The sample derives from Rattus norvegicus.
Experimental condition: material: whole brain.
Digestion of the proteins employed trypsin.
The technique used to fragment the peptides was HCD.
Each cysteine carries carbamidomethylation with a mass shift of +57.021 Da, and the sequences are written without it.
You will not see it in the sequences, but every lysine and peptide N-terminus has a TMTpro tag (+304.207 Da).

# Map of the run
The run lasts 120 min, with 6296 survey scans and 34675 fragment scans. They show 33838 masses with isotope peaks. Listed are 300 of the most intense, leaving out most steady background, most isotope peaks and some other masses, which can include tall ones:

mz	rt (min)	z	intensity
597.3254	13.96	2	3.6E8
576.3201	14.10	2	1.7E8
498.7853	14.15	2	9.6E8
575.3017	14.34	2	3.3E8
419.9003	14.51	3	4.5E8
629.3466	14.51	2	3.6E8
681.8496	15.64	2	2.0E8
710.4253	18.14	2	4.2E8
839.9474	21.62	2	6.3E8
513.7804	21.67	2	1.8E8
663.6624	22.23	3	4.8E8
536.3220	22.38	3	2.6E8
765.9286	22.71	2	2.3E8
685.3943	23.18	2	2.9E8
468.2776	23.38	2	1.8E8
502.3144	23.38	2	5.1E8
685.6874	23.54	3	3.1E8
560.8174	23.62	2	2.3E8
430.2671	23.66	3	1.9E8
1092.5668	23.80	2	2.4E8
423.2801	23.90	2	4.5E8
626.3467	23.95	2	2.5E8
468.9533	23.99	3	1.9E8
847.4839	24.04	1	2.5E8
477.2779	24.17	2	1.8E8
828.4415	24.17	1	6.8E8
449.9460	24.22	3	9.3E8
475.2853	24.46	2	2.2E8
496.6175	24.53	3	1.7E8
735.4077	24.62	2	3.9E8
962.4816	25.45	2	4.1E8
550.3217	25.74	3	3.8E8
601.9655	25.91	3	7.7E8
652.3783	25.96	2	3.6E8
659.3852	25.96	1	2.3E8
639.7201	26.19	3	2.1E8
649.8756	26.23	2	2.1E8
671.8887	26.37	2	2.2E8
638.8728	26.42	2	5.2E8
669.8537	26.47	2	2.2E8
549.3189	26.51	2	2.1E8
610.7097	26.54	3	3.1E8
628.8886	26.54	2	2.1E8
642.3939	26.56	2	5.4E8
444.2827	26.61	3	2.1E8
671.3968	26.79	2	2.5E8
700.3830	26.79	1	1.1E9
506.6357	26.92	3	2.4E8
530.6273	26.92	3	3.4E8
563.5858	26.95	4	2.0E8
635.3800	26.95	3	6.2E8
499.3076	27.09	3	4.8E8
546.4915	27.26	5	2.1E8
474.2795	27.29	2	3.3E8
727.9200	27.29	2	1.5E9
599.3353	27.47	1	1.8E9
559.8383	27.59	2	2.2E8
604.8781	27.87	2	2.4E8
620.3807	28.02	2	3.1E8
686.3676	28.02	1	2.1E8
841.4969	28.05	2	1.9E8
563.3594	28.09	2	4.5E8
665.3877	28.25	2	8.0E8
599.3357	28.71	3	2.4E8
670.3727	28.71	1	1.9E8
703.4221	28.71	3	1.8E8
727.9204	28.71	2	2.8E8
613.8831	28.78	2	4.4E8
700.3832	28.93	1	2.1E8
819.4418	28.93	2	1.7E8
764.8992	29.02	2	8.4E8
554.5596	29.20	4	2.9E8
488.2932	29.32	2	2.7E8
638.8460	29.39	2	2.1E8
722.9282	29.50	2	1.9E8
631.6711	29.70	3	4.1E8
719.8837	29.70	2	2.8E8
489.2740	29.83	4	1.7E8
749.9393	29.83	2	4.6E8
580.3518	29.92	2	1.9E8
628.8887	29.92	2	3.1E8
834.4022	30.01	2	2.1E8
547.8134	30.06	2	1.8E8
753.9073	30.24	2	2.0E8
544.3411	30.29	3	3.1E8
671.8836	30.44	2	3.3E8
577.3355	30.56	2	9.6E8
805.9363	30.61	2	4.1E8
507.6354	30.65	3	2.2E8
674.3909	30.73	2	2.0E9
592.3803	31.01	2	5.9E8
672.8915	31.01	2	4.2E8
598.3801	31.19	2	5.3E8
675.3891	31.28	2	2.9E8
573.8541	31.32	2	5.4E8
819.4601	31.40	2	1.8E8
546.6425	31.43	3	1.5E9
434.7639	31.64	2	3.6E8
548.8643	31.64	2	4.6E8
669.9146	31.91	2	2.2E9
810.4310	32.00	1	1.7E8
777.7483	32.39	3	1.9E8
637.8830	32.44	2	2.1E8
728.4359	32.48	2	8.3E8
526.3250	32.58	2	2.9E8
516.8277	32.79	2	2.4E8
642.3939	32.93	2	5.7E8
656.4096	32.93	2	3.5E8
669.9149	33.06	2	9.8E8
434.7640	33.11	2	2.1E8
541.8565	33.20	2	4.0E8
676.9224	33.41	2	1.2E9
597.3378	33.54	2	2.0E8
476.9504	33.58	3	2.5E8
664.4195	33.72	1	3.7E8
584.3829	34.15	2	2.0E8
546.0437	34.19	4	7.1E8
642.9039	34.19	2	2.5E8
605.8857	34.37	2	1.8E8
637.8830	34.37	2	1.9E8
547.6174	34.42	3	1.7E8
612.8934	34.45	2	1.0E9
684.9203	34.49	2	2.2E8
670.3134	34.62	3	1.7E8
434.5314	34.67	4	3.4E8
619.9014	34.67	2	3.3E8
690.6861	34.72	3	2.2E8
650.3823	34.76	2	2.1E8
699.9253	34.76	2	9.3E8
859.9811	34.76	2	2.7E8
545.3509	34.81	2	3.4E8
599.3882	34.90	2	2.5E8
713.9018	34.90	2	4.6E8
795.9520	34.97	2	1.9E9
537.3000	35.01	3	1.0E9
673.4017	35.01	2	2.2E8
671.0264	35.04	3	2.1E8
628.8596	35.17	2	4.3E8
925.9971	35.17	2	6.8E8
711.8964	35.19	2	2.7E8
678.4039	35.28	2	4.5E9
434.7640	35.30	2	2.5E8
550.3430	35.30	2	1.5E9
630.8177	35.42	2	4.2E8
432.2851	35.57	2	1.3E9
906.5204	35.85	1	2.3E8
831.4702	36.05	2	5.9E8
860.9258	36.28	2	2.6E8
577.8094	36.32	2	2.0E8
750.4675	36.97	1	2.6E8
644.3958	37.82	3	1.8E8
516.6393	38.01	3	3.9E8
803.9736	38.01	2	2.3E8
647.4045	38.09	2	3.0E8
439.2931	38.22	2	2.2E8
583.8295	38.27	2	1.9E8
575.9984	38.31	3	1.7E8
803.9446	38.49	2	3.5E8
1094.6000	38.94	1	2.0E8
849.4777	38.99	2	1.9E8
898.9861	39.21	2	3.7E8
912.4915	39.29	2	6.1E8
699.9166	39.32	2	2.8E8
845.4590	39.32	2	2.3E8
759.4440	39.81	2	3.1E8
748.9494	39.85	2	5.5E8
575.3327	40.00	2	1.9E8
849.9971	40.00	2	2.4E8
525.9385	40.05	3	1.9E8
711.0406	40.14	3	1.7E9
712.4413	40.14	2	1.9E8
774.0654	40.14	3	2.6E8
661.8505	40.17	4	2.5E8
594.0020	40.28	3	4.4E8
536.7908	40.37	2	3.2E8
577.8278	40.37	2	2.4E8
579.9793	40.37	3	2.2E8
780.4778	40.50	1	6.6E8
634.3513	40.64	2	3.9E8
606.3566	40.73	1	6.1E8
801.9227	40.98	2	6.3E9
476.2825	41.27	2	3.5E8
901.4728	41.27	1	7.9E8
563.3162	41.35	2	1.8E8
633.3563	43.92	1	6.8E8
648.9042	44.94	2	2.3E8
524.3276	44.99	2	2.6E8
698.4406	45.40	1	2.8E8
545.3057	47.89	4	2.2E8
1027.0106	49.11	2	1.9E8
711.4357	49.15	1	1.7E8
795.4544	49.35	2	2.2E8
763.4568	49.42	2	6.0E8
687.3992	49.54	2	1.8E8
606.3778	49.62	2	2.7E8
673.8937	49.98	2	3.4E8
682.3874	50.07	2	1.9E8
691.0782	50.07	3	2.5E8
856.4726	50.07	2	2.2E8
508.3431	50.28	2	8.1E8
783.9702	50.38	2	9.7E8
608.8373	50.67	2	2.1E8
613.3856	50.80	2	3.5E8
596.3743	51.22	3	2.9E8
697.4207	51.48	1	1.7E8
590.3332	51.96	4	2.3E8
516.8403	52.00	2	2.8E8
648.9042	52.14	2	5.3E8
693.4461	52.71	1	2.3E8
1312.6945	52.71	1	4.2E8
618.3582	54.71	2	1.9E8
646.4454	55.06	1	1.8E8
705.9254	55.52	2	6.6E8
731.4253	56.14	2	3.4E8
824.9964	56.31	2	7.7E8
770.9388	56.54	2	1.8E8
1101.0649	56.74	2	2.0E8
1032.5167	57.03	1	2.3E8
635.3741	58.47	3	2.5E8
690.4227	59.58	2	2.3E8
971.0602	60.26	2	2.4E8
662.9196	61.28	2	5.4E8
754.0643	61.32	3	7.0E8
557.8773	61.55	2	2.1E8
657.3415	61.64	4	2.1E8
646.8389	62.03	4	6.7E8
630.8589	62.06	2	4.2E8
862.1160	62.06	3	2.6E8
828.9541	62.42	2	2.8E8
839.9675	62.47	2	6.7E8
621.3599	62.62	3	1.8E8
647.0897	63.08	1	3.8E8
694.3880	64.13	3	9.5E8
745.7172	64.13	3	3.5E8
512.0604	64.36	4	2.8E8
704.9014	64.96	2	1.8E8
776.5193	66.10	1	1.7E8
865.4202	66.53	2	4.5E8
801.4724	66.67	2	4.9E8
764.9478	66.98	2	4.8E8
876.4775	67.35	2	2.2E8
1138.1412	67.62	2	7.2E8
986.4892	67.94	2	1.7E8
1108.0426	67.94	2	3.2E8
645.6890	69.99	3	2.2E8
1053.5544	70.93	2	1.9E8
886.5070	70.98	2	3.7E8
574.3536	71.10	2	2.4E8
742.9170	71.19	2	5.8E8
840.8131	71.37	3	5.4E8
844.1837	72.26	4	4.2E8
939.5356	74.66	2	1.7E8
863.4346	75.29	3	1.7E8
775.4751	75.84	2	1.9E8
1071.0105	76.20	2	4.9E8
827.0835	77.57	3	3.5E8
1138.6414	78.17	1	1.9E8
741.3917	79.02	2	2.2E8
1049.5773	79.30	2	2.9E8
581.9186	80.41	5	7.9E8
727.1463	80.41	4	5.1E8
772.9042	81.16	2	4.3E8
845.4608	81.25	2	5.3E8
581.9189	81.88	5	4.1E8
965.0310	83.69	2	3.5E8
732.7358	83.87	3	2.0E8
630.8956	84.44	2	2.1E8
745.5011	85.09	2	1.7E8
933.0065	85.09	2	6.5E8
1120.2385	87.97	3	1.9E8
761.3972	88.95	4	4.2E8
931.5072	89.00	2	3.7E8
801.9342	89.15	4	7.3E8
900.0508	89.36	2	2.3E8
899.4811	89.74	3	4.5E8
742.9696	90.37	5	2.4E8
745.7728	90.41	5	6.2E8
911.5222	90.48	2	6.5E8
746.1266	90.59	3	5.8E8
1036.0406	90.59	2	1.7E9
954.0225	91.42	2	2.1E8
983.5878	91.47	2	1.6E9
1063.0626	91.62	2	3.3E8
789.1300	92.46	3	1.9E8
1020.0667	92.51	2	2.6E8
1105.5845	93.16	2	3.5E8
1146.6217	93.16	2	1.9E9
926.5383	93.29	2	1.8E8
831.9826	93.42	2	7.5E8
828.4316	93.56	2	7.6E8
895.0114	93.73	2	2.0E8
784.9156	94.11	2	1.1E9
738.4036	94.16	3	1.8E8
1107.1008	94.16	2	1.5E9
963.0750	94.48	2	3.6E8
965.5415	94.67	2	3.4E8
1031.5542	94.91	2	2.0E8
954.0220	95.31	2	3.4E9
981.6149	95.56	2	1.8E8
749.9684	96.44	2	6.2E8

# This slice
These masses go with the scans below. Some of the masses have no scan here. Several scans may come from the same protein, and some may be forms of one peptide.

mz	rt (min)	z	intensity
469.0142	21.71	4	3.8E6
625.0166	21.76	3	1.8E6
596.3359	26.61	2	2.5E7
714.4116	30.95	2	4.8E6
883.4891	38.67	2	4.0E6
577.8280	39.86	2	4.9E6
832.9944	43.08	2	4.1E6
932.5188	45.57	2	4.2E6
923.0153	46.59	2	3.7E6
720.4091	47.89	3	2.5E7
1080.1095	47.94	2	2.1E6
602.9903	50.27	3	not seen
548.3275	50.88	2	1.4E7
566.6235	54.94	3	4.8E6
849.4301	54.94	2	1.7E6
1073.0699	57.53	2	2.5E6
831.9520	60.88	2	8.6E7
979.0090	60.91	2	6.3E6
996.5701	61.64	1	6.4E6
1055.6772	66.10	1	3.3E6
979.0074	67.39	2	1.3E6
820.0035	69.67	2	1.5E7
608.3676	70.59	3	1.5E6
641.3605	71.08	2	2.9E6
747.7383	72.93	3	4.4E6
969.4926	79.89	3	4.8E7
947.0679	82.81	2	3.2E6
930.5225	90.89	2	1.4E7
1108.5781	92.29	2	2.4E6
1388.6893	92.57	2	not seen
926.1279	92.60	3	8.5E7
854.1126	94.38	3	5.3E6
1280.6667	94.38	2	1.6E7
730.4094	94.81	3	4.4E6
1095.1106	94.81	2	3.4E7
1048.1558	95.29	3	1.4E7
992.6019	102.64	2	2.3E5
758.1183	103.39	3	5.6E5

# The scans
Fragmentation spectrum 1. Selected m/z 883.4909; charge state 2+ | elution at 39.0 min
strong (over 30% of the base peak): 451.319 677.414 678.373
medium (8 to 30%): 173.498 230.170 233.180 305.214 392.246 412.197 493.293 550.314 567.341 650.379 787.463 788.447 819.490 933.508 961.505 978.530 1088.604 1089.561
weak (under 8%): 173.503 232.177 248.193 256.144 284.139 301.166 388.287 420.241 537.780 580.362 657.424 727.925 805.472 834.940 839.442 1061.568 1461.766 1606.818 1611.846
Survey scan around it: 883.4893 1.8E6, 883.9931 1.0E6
Assignments: 451.319 = y_1, 580.362 = y_2, 677.414 = y_3, 805.472 = y_4, 1088.604 = y_6, 392.246 = b_1, 493.293 = b_2, 550.314 = b_3, 678.373 = b_4, 961.505 = b_6, 1089.561 = b_7, 787.463 = y_4-H2O, 788.447 = y_4-NH3, 650.379 = a_4, 933.508 = a_6, 1061.568 = a_7, 256.144 = int. PW-CO, 284.139 = int. PW, 412.197 = int. QPW, 305.214 = intact tag
Leading candidate: STGQPWQPEK (confidence 0.99)

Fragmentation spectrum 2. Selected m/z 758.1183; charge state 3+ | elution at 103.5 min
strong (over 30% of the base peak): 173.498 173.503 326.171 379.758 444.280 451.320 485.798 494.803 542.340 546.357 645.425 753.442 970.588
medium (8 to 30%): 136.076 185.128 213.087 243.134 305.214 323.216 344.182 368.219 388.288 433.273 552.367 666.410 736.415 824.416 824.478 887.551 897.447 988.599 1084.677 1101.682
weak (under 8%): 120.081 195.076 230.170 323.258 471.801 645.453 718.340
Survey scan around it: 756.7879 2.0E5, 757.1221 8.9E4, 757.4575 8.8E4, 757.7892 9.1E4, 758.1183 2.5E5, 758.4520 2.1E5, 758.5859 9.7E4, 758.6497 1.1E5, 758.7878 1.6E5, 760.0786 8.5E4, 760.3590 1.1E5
Assignments: 451.320 = y_1, 552.367 = y_2, 666.410 = y_3, 753.442 = y_4, 824.478 = y_5, 433.273 = b_1, 546.357 = b_2, 645.425 = b_3, 887.551 = b_5, 988.599 = b_6, 1101.682 = b_7, 736.415 = y_4-NH3, 368.219 = y_4-H2O 2+, 970.588 = b_6-H2O, 185.128 = int. AL, 243.134 = int. LE, 326.171 = int. LET-H2O, 344.182 = int. LET, 136.076 = imm(Y), 305.214 = intact tag
Leading candidate: QLVLETLYALASNTK (confidence 0.99)

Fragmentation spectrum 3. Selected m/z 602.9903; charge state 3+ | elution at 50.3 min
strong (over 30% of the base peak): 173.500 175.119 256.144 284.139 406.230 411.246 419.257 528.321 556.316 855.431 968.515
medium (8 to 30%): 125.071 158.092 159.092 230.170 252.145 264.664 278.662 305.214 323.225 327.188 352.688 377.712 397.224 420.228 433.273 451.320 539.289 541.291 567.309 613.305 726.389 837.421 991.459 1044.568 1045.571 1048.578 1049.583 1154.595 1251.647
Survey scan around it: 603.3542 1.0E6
Assignments: 175.119 = y_1, 411.246 = y_3, 613.305 = y_5, 726.389 = y_6, 855.431 = y_7, 968.515 = y_8, 1154.595 = y_9, 1251.647 = y_10, 419.257 = b_1, 556.316 = b_2, 278.662 = b_2 2+, 327.188 = b_3 2+, 420.228 = b_4 2+, 541.291 = b_6 2+, 158.092 = y_1-NH3, 837.421 = y_7-H2O, 539.289 = b_2-NH3, 528.321 = a_2, 256.144 = int. PW-CO, 284.139 = int. PW, 397.224 = int. PWL, 159.092 = imm(W), 305.214 = intact tag
Leading candidate: NHPWLELSDVHR (confidence 0.99)

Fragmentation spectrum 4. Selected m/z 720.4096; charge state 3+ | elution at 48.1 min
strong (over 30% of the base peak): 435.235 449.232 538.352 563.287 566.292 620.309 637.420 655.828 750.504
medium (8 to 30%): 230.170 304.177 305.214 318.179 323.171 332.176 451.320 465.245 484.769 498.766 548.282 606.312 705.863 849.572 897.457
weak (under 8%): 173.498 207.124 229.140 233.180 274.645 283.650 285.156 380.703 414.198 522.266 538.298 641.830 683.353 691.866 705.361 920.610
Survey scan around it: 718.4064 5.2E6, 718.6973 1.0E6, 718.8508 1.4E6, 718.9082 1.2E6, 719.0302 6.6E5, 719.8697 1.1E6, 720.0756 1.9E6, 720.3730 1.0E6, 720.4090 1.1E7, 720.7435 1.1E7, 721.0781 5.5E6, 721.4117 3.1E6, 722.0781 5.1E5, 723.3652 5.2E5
Assignments: 451.320 = y_1, 538.352 = y_2, 637.420 = y_3, 750.504 = y_4, 849.572 = y_5, 920.610 = y_6, 465.245 = b_1, 566.292 = b_2, 897.457 = b_5, 449.232 = b_5 2+, 498.766 = b_6 2+, 563.287 = b_7 2+, 620.309 = b_8 2+, 655.828 = b_9 2+, 705.361 = b_10 2+, 548.282 = b_2-H2O, 538.298 = a_2, 285.156 = int. NAV, 414.198 = int. VENA, 305.214 = intact tag, 705.863 = b_10 2+ isotope
Leading candidate: CTPPHVENAVIVSK (confidence 0.99)

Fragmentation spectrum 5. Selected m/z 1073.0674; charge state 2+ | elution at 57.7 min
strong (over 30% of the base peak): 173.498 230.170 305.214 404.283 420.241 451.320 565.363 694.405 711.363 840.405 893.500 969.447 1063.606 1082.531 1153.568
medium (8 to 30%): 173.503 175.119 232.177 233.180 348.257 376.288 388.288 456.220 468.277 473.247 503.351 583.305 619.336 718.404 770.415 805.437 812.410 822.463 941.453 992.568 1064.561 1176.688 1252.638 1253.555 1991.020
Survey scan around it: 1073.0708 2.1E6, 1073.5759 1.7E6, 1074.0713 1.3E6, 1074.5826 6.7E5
Assignments: 451.320 = y_1, 565.363 = y_2, 694.405 = y_3, 822.463 = y_4, 893.500 = y_5, 992.568 = y_6, 1063.606 = y_7, 1176.688 = y_8, 420.241 = b_1, 583.305 = b_2, 711.363 = b_3, 840.405 = b_4, 969.447 = b_5, 1082.531 = b_6, 1153.568 = b_7, 1252.638 = b_8, 805.437 = y_4-NH3, 812.410 = a_4, 941.453 = a_5, 1064.561 = prec-NH3 2+, 305.214 = intact tag
Leading candidate: DYQEEIAVAQENK (confidence 0.99)

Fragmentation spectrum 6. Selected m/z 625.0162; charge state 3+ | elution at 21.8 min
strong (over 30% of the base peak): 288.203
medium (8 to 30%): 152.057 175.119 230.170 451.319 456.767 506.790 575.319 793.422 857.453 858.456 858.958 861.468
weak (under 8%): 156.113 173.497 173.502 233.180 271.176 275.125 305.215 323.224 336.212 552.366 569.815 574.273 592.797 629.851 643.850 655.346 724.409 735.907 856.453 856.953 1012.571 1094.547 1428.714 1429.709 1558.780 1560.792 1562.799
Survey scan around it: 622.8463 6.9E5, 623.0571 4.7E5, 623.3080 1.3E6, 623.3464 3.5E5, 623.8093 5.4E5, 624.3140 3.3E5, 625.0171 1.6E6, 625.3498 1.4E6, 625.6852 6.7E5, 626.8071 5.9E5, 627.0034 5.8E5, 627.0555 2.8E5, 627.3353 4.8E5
Assignments: 175.119 = y_1, 288.203 = y_2, 724.409 = y_6, 861.468 = y_7, 1012.571 = b_3, 506.790 = b_3 2+, 575.319 = b_4 2+, 643.850 = b_5 2+, 735.907 = b_7 2+, 793.422 = b_8 2+, 271.176 = y_2-NH3, 275.125 = int. HH, 305.215 = intact tag
Leading candidate: KCDHHIADLR (confidence 0.99)

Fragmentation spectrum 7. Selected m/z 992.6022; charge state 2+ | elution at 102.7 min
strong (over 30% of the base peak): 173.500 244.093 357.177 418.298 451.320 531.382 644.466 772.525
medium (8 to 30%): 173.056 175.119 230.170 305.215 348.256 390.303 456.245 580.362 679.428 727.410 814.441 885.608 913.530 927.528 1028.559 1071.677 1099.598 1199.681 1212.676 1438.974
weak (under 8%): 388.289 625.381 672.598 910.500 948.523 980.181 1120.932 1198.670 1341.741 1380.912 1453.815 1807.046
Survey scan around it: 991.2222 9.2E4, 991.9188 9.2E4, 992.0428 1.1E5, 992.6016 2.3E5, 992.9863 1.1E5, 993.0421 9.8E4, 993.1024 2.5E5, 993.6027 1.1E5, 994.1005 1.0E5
Assignments: 451.320 = y_1, 580.362 = y_2, 679.428 = y_3, 913.530 = y_5, 1028.559 = y_6, 1099.598 = y_7, 1212.676 = y_8, 1453.815 = y_10, 727.410 = y_10 2+, 418.298 = b_1, 531.382 = b_2, 644.466 = b_3, 772.525 = b_4, 885.608 = b_5, 1071.677 = b_7, 390.303 = a_1, 305.215 = intact tag
Leading candidate: LLIQLADSFVEK (confidence 0.99)

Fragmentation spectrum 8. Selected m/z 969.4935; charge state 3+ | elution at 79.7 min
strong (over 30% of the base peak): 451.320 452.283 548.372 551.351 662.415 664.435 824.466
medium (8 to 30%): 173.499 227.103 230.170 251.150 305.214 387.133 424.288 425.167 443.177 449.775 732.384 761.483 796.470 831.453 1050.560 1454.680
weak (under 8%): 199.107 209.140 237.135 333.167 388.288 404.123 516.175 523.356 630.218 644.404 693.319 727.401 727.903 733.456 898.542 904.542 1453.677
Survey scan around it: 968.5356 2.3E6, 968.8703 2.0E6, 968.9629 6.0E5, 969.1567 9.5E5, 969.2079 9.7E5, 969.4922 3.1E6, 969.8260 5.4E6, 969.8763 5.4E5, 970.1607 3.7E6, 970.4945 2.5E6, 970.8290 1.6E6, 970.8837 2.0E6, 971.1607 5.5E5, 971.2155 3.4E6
Assignments: 451.320 = y_1, 548.372 = y_2, 662.415 = y_3, 761.483 = y_4, 898.542 = y_5, 449.775 = y_5 2+, 727.401 = y_10 2+, 452.283 = b_1, 551.351 = b_2, 664.435 = b_3, 824.466 = b_4, 1050.560 = b_6, 1453.677 = b_9, 644.404 = y_3-H2O, 424.288 = a_1, 523.356 = a_2, 796.470 = a_4, 199.107 = int. PE-CO, 209.140 = int. HV-CO, 227.103 = int. PE, 237.135 = int. HV, 251.150 = int. LH, 387.133 = int. CPE, 404.123 = int. CEN, 443.177 = int. PETD, 516.175 = int. PECE, 630.218 = int. PECEN, 693.319 = int. PETDLH, 305.214 = intact tag, 727.903 = y_10 2+ isotope, 1454.680 = b_9 isotope
Leading candidate: FVLCPECENPETDLHVNPK (confidence 0.99)

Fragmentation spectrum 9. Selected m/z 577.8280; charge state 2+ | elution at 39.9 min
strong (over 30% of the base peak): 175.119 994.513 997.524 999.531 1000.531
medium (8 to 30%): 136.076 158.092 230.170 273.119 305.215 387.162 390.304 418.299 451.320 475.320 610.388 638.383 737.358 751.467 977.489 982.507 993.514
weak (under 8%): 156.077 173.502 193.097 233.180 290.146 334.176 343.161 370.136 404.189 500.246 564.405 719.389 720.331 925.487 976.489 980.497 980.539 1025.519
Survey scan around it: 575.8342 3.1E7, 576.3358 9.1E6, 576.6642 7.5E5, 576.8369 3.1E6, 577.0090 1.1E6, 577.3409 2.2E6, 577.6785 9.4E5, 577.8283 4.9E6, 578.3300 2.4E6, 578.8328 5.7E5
Assignments: 175.119 = y_1, 290.146 = y_2, 404.189 = y_3, 737.358 = y_6, 418.299 = b_1, 475.320 = b_2, 638.383 = b_3, 751.467 = b_4, 980.539 = b_6, 158.092 = y_1-NH3, 273.119 = y_2-NH3, 387.162 = y_3-NH3, 500.246 = y_4-NH3, 720.331 = y_6-NH3, 390.304 = a_1, 610.388 = a_3, 334.176 = int. GYL, 343.161 = int. LND, 136.076 = imm(Y), 305.215 = intact tag
Leading candidate: IGYLNDR (confidence 0.99)

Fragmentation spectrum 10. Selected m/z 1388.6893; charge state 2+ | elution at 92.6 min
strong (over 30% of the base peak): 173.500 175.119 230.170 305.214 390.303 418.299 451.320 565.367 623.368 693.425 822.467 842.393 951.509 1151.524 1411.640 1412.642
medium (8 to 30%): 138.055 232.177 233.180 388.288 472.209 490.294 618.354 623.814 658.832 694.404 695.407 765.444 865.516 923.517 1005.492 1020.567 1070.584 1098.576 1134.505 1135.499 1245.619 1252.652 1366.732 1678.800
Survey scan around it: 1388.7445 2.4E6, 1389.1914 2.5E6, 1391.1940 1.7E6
Assignments: 175.119 = y_1, 472.209 = y_3, 842.393 = y_7, 1151.524 = y_10, 1411.640 = y_12, 1678.800 = y_15, 418.299 = b_1, 565.367 = b_2, 693.425 = b_3, 822.467 = b_4, 951.509 = b_5, 1098.576 = b_6, 1252.652 = b_8, 1134.505 = y_10-NH3, 390.303 = a_1, 923.517 = a_5, 1070.584 = a_6, 305.214 = intact tag, 1412.642 = y_12 isotope
Leading candidate: LFQEEFPGIPYPPDAAVECHR (confidence 0.99)

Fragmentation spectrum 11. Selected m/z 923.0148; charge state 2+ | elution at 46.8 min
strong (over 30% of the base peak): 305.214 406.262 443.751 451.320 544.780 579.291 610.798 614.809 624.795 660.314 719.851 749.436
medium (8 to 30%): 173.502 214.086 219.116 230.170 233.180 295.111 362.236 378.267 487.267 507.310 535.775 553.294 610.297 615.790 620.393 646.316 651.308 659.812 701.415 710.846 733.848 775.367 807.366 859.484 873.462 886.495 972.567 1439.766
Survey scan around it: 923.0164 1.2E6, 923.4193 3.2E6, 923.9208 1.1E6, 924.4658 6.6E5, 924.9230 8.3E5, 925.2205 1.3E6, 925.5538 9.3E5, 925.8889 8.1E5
Assignments: 451.320 = y_1, 701.415 = y_3, 859.484 = y_5, 972.567 = y_6, 1439.766 = y_11, 406.262 = b_1, 873.462 = b_6, 378.267 = a_1, 305.214 = intact tag
Leading candidate: TPTGPDLGTSYK (confidence 0.90)

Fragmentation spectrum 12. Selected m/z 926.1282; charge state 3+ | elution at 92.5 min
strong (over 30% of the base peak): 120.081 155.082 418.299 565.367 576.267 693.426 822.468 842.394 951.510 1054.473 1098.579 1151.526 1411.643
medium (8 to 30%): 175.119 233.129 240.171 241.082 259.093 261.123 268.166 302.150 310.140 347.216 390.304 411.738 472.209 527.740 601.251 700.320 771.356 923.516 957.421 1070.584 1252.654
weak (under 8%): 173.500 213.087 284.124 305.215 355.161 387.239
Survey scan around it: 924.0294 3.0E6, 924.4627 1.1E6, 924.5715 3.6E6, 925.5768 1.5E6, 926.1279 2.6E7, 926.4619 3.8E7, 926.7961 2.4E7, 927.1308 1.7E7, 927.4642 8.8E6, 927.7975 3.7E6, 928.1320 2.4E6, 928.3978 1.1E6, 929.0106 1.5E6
The same neutral mass as scan 10, in a different charge state and at about the same time. The peaks in common include scan 10's b_5, b_6, b_8, y_1, y_3, y_7, y_10 and y_12.
Assignments: 175.119 = y_1, 472.209 = y_3, 601.251 = y_4, 700.320 = y_5, 771.356 = y_6, 842.394 = y_7, 957.421 = y_8, 1054.473 = y_9, 527.740 = y_9 2+, 1151.526 = y_10, 576.267 = y_10 2+, 1411.643 = y_12, 418.299 = b_1, 565.367 = b_2, 693.426 = b_3, 822.468 = b_4, 951.510 = b_5, 1098.579 = b_6, 1252.654 = b_8, 390.304 = a_1, 923.516 = a_5, 1070.584 = a_6, 155.082 = int. PG, 213.087 = int. PD, 233.129 = int. PY-CO, 241.082 = int. EE-H2O, 259.093 = int. EE, 261.123 = int. PY, 268.166 = int. PGI, 284.124 = int. PDA, 302.150 = int. FPG, 310.140 = int. PPD, 355.161 = int. PDAA, 120.081 = imm(F), 305.215 = intact tag
Leading candidate: LFQEEFPGIPYPPDAAVECHR (confidence 0.99)

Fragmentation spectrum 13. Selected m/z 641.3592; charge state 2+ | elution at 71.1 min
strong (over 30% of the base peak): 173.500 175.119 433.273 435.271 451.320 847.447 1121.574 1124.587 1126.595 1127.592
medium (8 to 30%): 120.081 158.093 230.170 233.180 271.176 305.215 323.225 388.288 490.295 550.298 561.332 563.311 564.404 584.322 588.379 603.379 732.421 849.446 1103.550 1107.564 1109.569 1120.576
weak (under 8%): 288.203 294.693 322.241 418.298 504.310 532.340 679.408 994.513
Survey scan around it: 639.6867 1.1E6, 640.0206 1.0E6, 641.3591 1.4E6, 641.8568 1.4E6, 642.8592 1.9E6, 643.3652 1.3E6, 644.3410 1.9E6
Assignments: 175.119 = y_1, 288.203 = y_2, 435.271 = y_3, 550.298 = y_4, 849.446 = y_7, 433.273 = b_1, 490.295 = b_2, 603.379 = b_3, 732.421 = b_4, 847.447 = b_5, 994.513 = b_6, 158.093 = y_1-NH3, 271.176 = y_2-NH3, 120.081 = imm(F), 305.215 = intact tag
Leading candidate: QGLEDFLR (confidence 0.99)

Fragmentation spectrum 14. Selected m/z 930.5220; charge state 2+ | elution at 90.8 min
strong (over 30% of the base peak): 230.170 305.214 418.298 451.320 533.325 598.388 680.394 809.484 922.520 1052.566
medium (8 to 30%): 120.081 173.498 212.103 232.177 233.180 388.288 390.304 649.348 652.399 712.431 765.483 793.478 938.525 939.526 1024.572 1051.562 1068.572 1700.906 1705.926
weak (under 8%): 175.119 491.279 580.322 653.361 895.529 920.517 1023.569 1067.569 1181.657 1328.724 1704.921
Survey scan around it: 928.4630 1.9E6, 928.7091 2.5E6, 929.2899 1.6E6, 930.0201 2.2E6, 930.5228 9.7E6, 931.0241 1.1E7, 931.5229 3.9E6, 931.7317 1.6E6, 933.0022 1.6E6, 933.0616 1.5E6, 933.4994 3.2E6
Assignments: 451.320 = y_1, 598.388 = y_2, 712.431 = y_3, 809.484 = y_4, 938.525 = y_5, 1067.569 = y_6, 418.298 = b_1, 533.325 = b_2, 680.394 = b_3, 793.478 = b_4, 922.520 = b_5, 1051.562 = b_6, 920.517 = y_5-H2O, 390.304 = a_1, 652.399 = a_3, 765.483 = a_4, 1023.569 = a_6, 212.103 = int. PN, 120.081 = imm(F), 305.214 = intact tag, 939.526 = y_5 isotope, 1068.572 = y_6 isotope
Leading candidate: LDFIEEPNFK (confidence 0.99)

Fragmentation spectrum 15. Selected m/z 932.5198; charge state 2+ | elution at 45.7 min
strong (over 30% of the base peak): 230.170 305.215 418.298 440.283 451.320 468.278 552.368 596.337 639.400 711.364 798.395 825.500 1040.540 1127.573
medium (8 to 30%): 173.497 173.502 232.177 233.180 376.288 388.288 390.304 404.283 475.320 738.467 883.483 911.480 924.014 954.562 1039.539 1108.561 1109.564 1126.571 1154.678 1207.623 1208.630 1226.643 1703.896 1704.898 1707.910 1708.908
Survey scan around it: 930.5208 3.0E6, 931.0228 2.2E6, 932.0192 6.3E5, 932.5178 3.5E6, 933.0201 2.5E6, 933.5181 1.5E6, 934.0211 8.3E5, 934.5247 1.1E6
Assignments: 451.320 = y_1, 552.368 = y_2, 639.400 = y_3, 738.467 = y_4, 825.500 = y_5, 468.278 = b_1, 596.337 = b_2, 711.364 = b_3, 798.395 = b_4, 911.480 = b_5, 1039.539 = b_6, 1126.571 = b_7, 1108.561 = b_7-H2O, 1207.623 = b_8-H2O, 440.283 = a_1, 883.483 = a_5, 924.014 = prec-NH3 2+, 305.215 = intact tag
Leading candidate: YQDSLQSVSTK (confidence 0.99)

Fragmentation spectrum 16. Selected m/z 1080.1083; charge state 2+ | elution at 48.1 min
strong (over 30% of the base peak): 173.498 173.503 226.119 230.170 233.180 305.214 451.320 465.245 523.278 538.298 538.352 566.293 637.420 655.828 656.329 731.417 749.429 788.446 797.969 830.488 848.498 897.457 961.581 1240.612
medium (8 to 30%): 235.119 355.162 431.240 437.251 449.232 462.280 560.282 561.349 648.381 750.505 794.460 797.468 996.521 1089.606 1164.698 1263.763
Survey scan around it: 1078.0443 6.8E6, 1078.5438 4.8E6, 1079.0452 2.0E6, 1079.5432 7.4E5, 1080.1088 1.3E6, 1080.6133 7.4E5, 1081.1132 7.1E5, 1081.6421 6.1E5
Same neutral mass as scan 4, in a different charge state and at about the same time. Shared peaks include that scan's b_1, b_2, b_5, b_9 2+, y_1, y_2, y_3 and y_4.
Assignments: 451.320 = y_1, 538.352 = y_2, 637.420 = y_3, 750.505 = y_4, 797.468 = y_12 2+, 465.245 = b_1, 566.293 = b_2, 897.457 = b_5, 996.521 = b_6, 655.828 = b_9 2+, 437.251 = a_1, 538.298 = a_2, 431.240 = int. PPHV, 560.282 = int. PPHVE, 305.214 = intact tag, 656.329 = b_9 2+ isotope
Leading candidate: CTPPHVENAVIVSK (confidence 0.99)

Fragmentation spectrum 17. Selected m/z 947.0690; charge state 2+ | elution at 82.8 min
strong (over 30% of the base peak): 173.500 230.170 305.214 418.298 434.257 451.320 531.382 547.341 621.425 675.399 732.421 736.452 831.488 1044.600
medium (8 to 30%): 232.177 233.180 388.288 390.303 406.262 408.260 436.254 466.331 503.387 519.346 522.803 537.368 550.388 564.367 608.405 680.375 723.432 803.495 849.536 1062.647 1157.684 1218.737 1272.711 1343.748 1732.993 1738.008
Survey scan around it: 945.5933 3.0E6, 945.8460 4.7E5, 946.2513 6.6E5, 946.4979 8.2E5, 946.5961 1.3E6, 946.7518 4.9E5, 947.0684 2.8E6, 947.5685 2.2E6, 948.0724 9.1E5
Assignments: 451.320 = y_1, 550.388 = y_2, 621.425 = y_3, 736.452 = y_4, 849.536 = y_5, 1062.647 = y_7, 1218.737 = y_9, 434.257 = b_1, 547.341 = b_2, 675.399 = b_3, 732.421 = b_4, 831.488 = b_5, 1044.600 = b_7, 1157.684 = b_8, 1272.711 = b_9, 1343.748 = b_10, 406.262 = a_1, 519.346 = a_2, 803.495 = a_5, 305.214 = intact tag
Leading candidate: ELQGVNVIDAVK (confidence 0.99)

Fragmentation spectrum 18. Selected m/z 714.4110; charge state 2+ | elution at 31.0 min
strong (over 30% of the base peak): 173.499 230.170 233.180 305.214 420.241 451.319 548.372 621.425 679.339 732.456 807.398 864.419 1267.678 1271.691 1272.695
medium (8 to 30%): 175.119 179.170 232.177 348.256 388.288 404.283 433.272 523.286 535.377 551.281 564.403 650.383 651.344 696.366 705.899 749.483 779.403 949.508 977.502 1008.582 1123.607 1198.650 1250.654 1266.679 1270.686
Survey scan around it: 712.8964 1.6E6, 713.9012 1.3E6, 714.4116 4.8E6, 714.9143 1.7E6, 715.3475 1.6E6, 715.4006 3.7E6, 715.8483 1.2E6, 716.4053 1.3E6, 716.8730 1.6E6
Assignments: 451.319 = y_1, 564.403 = y_2, 621.425 = y_3, 749.483 = y_4, 1008.582 = y_6, 420.241 = b_1, 551.281 = b_2, 679.339 = b_3, 807.398 = b_4, 864.419 = b_5, 977.502 = b_6, 732.456 = y_4-NH3, 523.286 = a_2, 651.344 = a_3, 779.403 = a_4, 949.508 = a_6, 705.899 = prec-NH3 2+, 305.214 = intact tag
Leading candidate: DMQQGLK (confidence 0.99)

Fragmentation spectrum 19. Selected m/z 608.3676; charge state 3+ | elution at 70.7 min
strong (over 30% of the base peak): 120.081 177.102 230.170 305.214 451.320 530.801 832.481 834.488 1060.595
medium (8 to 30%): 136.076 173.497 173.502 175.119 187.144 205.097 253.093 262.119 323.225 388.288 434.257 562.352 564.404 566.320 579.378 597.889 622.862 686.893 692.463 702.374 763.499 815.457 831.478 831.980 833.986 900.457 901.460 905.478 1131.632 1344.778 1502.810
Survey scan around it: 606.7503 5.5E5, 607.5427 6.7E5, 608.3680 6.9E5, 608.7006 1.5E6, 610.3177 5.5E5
Assignments: 451.320 = y_1, 579.378 = y_2, 692.463 = y_3, 763.499 = y_4, 434.257 = b_1, 832.481 = b_4, 1060.595 = b_6, 530.801 = b_6 2+, 1131.632 = b_7, 566.320 = b_7 2+, 622.862 = b_8 2+, 686.893 = b_9 2+, 702.374 = b_3-NH3, 815.457 = b_4-NH3, 305.214 = intact tag
Leading candidate: EREILDALQK (confidence 0.99)

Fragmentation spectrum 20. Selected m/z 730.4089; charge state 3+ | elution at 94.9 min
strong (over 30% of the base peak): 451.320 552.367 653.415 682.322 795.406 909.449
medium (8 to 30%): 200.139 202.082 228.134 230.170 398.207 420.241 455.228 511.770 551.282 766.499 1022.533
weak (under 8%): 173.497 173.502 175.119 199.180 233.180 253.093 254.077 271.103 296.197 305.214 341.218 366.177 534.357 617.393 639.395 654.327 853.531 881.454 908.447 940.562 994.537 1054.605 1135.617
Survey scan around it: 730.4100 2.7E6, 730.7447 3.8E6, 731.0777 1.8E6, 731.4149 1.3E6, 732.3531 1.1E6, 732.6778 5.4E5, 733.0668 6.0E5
Assignments: 451.320 = y_1, 552.367 = y_2, 653.415 = y_3, 766.499 = y_4, 853.531 = y_5, 940.562 = y_6, 1054.605 = y_7, 420.241 = b_1, 551.282 = b_2, 682.322 = b_3, 795.406 = b_4, 909.449 = b_5, 1022.533 = b_6, 1135.617 = b_7, 534.357 = y_2-H2O, 654.327 = a_3, 881.454 = a_5, 994.537 = a_6, 200.139 = int. LN-CO, 202.082 = int. NS, 228.134 = int. LN, 341.218 = int. LNI, 305.214 = intact tag
Leading candidate: DMMLNIINSSITTK (confidence 0.99)

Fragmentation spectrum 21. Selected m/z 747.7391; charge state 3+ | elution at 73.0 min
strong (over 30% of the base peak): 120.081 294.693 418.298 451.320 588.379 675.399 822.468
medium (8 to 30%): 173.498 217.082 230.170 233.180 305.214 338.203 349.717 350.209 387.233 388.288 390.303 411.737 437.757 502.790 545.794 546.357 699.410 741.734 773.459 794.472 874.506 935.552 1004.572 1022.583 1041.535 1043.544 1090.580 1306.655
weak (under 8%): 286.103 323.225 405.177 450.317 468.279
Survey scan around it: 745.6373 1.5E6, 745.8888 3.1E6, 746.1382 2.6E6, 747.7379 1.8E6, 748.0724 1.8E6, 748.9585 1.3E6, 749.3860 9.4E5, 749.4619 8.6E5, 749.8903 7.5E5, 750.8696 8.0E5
Assignments: 451.320 = y_1, 588.379 = y_2, 294.693 = y_2 2+, 773.459 = y_4, 387.233 = y_4 2+, 874.506 = y_5, 437.757 = y_5 2+, 1090.580 = y_7, 545.794 = y_7 2+, 1306.655 = y_9, 418.298 = b_1, 546.357 = b_2, 675.399 = b_3, 822.468 = b_4, 935.552 = b_5, 1022.583 = b_6, 699.410 = y_3-NH3, 350.209 = y_3-NH3 2+, 1004.572 = b_6-H2O, 390.303 = a_1, 794.472 = a_4, 741.734 = prec-H2O 3+, 217.082 = int. SE, 405.177 = int. QEF, 120.081 = imm(F), 305.214 = intact tag
Leading candidate: IQEFLSESETGQHK (confidence 0.99)

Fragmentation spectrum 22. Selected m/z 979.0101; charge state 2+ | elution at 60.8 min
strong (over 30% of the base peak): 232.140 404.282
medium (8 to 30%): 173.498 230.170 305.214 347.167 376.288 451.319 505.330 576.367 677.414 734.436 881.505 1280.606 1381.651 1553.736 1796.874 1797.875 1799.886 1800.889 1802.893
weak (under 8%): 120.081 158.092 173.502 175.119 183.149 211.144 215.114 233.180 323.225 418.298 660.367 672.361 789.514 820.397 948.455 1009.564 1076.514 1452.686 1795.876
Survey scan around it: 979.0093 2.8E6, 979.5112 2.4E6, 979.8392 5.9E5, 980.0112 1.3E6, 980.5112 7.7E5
Assignments: 175.119 = y_1, 232.140 = y_2, 347.167 = y_3, 660.367 = y_6, 820.397 = y_7, 948.455 = y_8, 1076.514 = y_9, 1280.606 = y_11, 1381.651 = y_12, 1452.686 = y_13, 1553.736 = y_14, 404.282 = b_1, 505.330 = b_2, 576.367 = b_3, 677.414 = b_4, 734.436 = b_5, 881.505 = b_6, 1009.564 = b_7, 158.092 = y_1-NH3, 215.114 = y_2-NH3, 376.288 = a_1, 120.081 = imm(F), 305.214 = intact tag
Leading candidate: VTATGFQQCSLIDGR (confidence 0.99)

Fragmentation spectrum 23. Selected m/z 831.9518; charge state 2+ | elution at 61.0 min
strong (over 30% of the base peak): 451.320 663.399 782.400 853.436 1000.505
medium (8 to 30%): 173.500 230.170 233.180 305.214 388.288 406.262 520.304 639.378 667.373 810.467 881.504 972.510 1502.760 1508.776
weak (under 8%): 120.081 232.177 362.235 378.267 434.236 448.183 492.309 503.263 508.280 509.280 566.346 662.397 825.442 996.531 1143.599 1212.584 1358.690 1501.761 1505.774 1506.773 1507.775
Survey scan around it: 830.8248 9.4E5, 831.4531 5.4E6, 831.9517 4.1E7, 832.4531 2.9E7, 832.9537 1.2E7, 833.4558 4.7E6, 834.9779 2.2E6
Assignments: 451.320 = y_1, 566.346 = y_2, 663.399 = y_3, 810.467 = y_4, 881.504 = y_5, 996.531 = y_6, 1143.599 = y_7, 406.262 = b_1, 520.304 = b_2, 667.373 = b_3, 782.400 = b_4, 853.436 = b_5, 1000.505 = b_6, 1212.584 = b_8, 378.267 = a_1, 492.309 = a_2, 639.378 = a_3, 825.442 = a_5, 972.510 = a_6, 448.183 = int. NFDA, 120.081 = imm(F), 305.214 = intact tag
Leading candidate: TNFDAFPDK (confidence 0.99)

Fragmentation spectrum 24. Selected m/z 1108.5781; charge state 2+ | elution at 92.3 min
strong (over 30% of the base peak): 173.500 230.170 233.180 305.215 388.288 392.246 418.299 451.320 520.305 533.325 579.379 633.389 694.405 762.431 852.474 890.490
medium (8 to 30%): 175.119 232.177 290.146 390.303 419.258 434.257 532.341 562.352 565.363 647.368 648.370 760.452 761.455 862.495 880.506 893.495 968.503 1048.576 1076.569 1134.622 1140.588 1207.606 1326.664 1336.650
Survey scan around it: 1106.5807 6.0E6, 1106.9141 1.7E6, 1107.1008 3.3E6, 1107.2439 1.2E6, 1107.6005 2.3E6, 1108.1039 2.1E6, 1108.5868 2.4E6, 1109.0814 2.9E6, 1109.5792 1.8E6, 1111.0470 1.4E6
Assignments: 451.320 = y_1, 579.379 = y_2, 694.405 = y_3, 880.506 = y_5, 1140.588 = y_7, 1326.664 = y_8, 392.246 = b_1, 520.305 = b_2, 633.389 = b_3, 762.431 = b_4, 890.490 = b_5, 1076.569 = b_6, 1207.606 = b_7, 1336.650 = b_8, 562.352 = y_2-NH3, 862.495 = y_5-H2O, 1048.576 = a_6, 305.215 = intact tag
Leading candidate: SQLEQWMESVDQK (confidence 0.99)

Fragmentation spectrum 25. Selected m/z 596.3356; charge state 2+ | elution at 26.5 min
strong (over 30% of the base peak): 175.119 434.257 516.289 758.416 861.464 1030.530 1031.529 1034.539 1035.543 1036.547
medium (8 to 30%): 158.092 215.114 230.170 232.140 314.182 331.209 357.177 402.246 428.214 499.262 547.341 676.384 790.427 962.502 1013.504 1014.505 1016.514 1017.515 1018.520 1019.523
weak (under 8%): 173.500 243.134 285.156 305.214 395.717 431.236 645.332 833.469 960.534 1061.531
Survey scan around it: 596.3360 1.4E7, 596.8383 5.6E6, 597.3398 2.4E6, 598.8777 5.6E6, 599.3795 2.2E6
Assignments: 175.119 = y_1, 232.140 = y_2, 331.209 = y_3, 402.246 = y_4, 516.289 = y_5, 645.332 = y_6, 758.416 = y_7, 434.257 = b_1, 547.341 = b_2, 676.384 = b_3, 790.427 = b_4, 861.464 = b_5, 960.534 = b_6, 158.092 = y_1-NH3, 215.114 = y_2-NH3, 314.182 = y_3-NH3, 499.262 = y_5-NH3, 833.469 = a_5, 243.134 = int. LE, 285.156 = int. NAV, 357.177 = int. LEN, 428.214 = int. LENA, 305.214 = intact tag
Leading candidate: ELENAVGR (confidence 0.99)

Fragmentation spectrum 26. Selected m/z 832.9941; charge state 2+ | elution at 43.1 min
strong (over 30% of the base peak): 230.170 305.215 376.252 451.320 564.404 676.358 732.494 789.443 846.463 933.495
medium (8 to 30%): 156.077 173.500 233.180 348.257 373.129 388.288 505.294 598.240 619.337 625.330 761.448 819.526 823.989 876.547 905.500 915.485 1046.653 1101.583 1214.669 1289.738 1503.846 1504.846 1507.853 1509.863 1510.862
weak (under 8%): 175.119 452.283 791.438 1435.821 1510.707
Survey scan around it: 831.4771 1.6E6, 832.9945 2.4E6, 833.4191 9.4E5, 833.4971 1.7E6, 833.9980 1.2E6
Assignments: 451.320 = y_1, 564.404 = y_2, 732.494 = y_4, 819.526 = y_5, 876.547 = y_6, 1046.653 = y_8, 1289.738 = y_10, 376.252 = b_1, 505.294 = b_2, 619.337 = b_3, 676.358 = b_4, 789.443 = b_5, 846.463 = b_6, 933.495 = b_7, 1101.583 = b_9, 1214.669 = b_10, 915.485 = b_7-H2O, 348.257 = a_1, 761.448 = a_5, 905.500 = a_7, 823.989 = prec-H2O 2+, 305.215 = intact tag
Leading candidate: AENGLGSPAIK (confidence 0.99)

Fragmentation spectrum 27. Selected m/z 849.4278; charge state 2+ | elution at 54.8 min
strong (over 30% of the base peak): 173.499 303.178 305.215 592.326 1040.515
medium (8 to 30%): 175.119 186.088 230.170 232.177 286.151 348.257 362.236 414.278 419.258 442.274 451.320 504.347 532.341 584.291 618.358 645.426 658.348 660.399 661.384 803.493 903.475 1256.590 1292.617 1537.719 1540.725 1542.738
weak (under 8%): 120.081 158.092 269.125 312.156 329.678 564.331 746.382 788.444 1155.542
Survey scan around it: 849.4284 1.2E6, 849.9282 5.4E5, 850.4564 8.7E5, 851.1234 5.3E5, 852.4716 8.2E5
Assignments: 175.119 = y_1, 303.178 = y_2, 746.382 = y_6, 1040.515 = y_8, 1155.542 = y_9, 1256.590 = y_10, 442.274 = b_1, 658.348 = b_3, 584.291 = b_7 2+, 158.092 = y_1-NH3, 286.151 = y_2-NH3, 414.278 = a_1, 120.081 = imm(F), 305.215 = intact tag
Leading candidate: HTDFFSQLDQR (confidence 0.99)

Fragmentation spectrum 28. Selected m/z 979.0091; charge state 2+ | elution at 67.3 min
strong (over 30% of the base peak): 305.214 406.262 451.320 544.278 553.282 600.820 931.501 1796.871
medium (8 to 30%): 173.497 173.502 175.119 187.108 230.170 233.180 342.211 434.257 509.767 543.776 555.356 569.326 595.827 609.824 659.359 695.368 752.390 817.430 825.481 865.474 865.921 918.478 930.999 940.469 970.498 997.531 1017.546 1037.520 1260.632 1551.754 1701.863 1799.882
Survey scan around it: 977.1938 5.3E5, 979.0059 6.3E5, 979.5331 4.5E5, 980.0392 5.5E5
Assignments: 175.119 = y_1, 817.430 = y_7, 918.478 = y_8, 1017.546 = y_9, 1260.632 = y_11, 1551.754 = y_13, 406.262 = b_1, 569.326 = b_2, 940.469 = b_5, 970.498 = prec-NH3 2+, 305.214 = intact tag
Leading candidate: TYQNEVTGLWTQGR (confidence 0.99)

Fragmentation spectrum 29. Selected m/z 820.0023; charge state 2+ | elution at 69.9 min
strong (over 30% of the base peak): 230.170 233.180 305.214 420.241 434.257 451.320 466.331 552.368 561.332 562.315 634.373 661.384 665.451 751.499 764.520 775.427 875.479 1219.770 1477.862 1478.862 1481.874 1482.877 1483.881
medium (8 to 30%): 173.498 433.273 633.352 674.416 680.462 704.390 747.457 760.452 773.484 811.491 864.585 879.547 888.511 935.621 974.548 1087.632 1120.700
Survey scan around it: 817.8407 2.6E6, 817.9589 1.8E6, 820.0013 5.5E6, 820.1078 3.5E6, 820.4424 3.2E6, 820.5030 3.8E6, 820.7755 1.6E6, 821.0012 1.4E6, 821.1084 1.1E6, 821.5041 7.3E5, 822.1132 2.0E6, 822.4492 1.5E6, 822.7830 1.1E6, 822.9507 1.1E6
Assignments: 451.320 = y_1, 552.368 = y_2, 665.451 = y_3, 764.520 = y_4, 879.547 = y_5, 434.257 = b_1, 562.315 = b_2, 661.384 = b_3, 760.452 = b_4, 875.479 = b_5, 974.548 = b_6, 1087.632 = b_7, 811.491 = prec-NH3 2+, 305.214 = intact tag
Leading candidate: EQVVDVLTK (confidence 0.99)

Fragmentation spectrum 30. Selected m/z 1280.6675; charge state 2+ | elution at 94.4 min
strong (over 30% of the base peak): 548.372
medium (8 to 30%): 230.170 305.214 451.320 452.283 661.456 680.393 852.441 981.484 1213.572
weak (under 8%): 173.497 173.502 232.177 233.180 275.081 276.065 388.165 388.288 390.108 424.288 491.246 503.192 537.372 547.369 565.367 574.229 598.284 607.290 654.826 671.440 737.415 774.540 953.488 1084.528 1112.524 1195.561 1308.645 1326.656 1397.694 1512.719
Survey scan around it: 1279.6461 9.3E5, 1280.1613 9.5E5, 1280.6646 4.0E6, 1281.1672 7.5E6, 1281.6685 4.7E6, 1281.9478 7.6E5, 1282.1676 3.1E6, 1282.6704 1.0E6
Assignments: 451.320 = y_1, 548.372 = y_2, 661.456 = y_3, 774.540 = y_4, 452.283 = b_1, 565.367 = b_2, 680.393 = b_3, 737.415 = b_4, 852.441 = b_5, 981.484 = b_6, 1112.524 = b_7, 1213.572 = b_8, 1326.656 = b_9, 1397.694 = b_10, 1512.719 = b_11, 1195.561 = b_8-H2O, 1308.645 = b_9-H2O, 424.288 = a_1, 537.372 = a_2, 953.488 = a_6, 1084.528 = a_7, 275.081 = int. CN, 276.065 = int. DC, 388.165 = int. CNL, 390.108 = int. DCN, 503.192 = int. DCNL, 305.214 = intact tag
Leading candidate: FLDGDEMTLADCNLLPK (confidence 0.99)

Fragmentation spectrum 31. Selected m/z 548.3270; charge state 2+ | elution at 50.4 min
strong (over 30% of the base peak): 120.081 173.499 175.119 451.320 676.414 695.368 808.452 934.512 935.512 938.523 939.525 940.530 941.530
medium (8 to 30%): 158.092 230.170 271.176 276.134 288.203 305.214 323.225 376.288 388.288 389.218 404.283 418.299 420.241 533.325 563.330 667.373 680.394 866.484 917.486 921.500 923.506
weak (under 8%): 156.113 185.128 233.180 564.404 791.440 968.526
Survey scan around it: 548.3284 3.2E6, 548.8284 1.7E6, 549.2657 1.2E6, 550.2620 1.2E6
Assignments: 175.119 = y_1, 288.203 = y_2, 563.330 = y_5, 404.283 = b_1, 533.325 = b_2, 680.394 = b_3, 808.452 = b_5, 158.092 = y_1-NH3, 271.176 = y_2-NH3, 376.288 = a_1, 276.134 = int. FAG, 389.218 = int. FAGI, 120.081 = imm(F), 305.214 = intact tag
Leading candidate: VEFAGIR (confidence 0.80)

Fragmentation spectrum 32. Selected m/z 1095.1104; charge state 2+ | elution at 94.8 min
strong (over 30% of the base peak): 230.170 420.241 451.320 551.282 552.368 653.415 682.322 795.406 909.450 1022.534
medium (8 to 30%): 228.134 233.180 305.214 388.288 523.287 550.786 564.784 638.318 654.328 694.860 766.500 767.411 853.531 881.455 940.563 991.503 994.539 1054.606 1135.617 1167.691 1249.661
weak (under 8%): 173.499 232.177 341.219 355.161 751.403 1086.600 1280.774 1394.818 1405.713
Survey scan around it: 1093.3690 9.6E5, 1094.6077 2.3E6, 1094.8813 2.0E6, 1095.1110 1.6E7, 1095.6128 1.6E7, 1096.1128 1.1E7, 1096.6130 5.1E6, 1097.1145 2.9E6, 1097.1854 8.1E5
Same neutral mass as scan 20, in a different charge state and at about the same time. Recurring here: scan 20's b_7, y_1, y_2, y_3, y_4, y_5, y_6 and y_7.
Assignments: 451.320 = y_1, 552.368 = y_2, 653.415 = y_3, 766.500 = y_4, 853.531 = y_5, 940.563 = y_6, 1054.606 = y_7, 1167.691 = y_8, 1280.774 = y_9, 1394.818 = y_10, 420.241 = b_1, 551.282 = b_2, 682.322 = b_3, 795.406 = b_4, 909.450 = b_5, 1022.534 = b_6, 1135.617 = b_7, 1249.661 = b_8, 1405.713 = b_10-H2O, 523.287 = a_2, 654.328 = a_3, 767.411 = a_4, 881.455 = a_5, 994.539 = a_6, 1086.600 = prec-NH3 2+, 228.134 = int. LN, 341.219 = int. LNI, 305.214 = intact tag
Leading candidate: DMMLNIINSSITTK (confidence 0.99)

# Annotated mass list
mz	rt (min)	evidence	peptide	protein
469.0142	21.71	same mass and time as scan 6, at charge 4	KCDHHIADLR	Gas7
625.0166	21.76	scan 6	KCDHHIADLR	Gas7
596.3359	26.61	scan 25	ELENAVGR	Syne1
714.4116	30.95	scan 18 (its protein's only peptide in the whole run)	DMQQGLK	Tmcc2 (rests on one peptide)
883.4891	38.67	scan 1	STGQPWQPEK	Syne1
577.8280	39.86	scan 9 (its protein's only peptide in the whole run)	IGYLNDR	Nt5c3a (rests on one peptide)
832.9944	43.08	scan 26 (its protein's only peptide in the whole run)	AENGLGSPAIK	Mdga2 (rests on one peptide)
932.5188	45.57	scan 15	YQDSLQSVSTK	Syne1
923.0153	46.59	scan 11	TPTGPDLGTSYK	Syne1
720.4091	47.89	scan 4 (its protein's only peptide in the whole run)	CTPPHVENAVIVSK	Cr1l (rests on one peptide)
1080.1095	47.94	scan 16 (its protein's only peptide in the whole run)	CTPPHVENAVIVSK	Cr1l (rests on one peptide)
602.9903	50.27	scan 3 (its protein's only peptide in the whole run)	NHPWLELSDVHR	Poldip2 (rests on one peptide)
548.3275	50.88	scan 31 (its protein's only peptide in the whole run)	VEFAGIR (uncertain)	Depdc5, if the peptide is right (rests on one peptide)
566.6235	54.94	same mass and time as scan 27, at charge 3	HTDFFSQLDQR	Syne1
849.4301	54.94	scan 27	HTDFFSQLDQR	Syne1
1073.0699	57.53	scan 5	DYQEEIAVAQENK	Syne1
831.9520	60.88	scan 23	TNFDAFPDK	Pygm
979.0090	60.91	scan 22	VTATGFQQCSLIDGR	Dner
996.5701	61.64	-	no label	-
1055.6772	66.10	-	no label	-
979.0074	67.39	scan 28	TYQNEVTGLWTQGR	Syne1
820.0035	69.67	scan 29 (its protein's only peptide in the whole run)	EQVVDVLTK	Nudt12 (rests on one peptide)
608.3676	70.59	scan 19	EREILDALQK	Syne1
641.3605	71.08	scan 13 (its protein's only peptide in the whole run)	QGLEDFLR	Snx10 (rests on one peptide)
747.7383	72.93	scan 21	IQEFLSESETGQHK	Syne1
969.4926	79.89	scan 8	FVLCPECENPETDLHVNPK	Eif5
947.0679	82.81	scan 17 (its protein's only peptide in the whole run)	ELQGVNVIDAVK	Lrrtm3 (rests on one peptide)
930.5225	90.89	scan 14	LDFIEEPNFK	Cacna2d2
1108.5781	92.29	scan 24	SQLEQWMESVDQK	Syne1
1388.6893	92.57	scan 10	LFQEEFPGIPYPPDAAVECHR	Hpx
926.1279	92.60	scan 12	LFQEEFPGIPYPPDAAVECHR	Hpx
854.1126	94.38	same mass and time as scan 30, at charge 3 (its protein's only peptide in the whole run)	FLDGDEMTLADCNLLPK	Clic4 (rests on one peptide)
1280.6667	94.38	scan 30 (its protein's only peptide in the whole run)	FLDGDEMTLADCNLLPK	Clic4 (rests on one peptide)
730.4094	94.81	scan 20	DMMLNIINSSITTK	Cct3
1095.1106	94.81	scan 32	DMMLNIINSSITTK	Cct3
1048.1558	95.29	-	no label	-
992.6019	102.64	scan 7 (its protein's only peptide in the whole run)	LLIQLADSFVEK	Kalrn (rests on one peptide)
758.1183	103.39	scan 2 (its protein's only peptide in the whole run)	QLVLETLYALASNTK	Dnajc13 (rests on one peptide)

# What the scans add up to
- Scans 1, 5, 11, 15, 19, 21, 24, 25, 27 and 28: 10 peptides of Spectrin repeat containing nuclear envelope protein 1 (Syne1, A0ABK0LEP2). These scans cover residues 953-963, 2731-2743, 2990-2999, 3095-3108, 4493-4506, 4730-4739, 5971-5981, 7719-7726, 7824-7836 and 8384-8395 of its 8820 residues.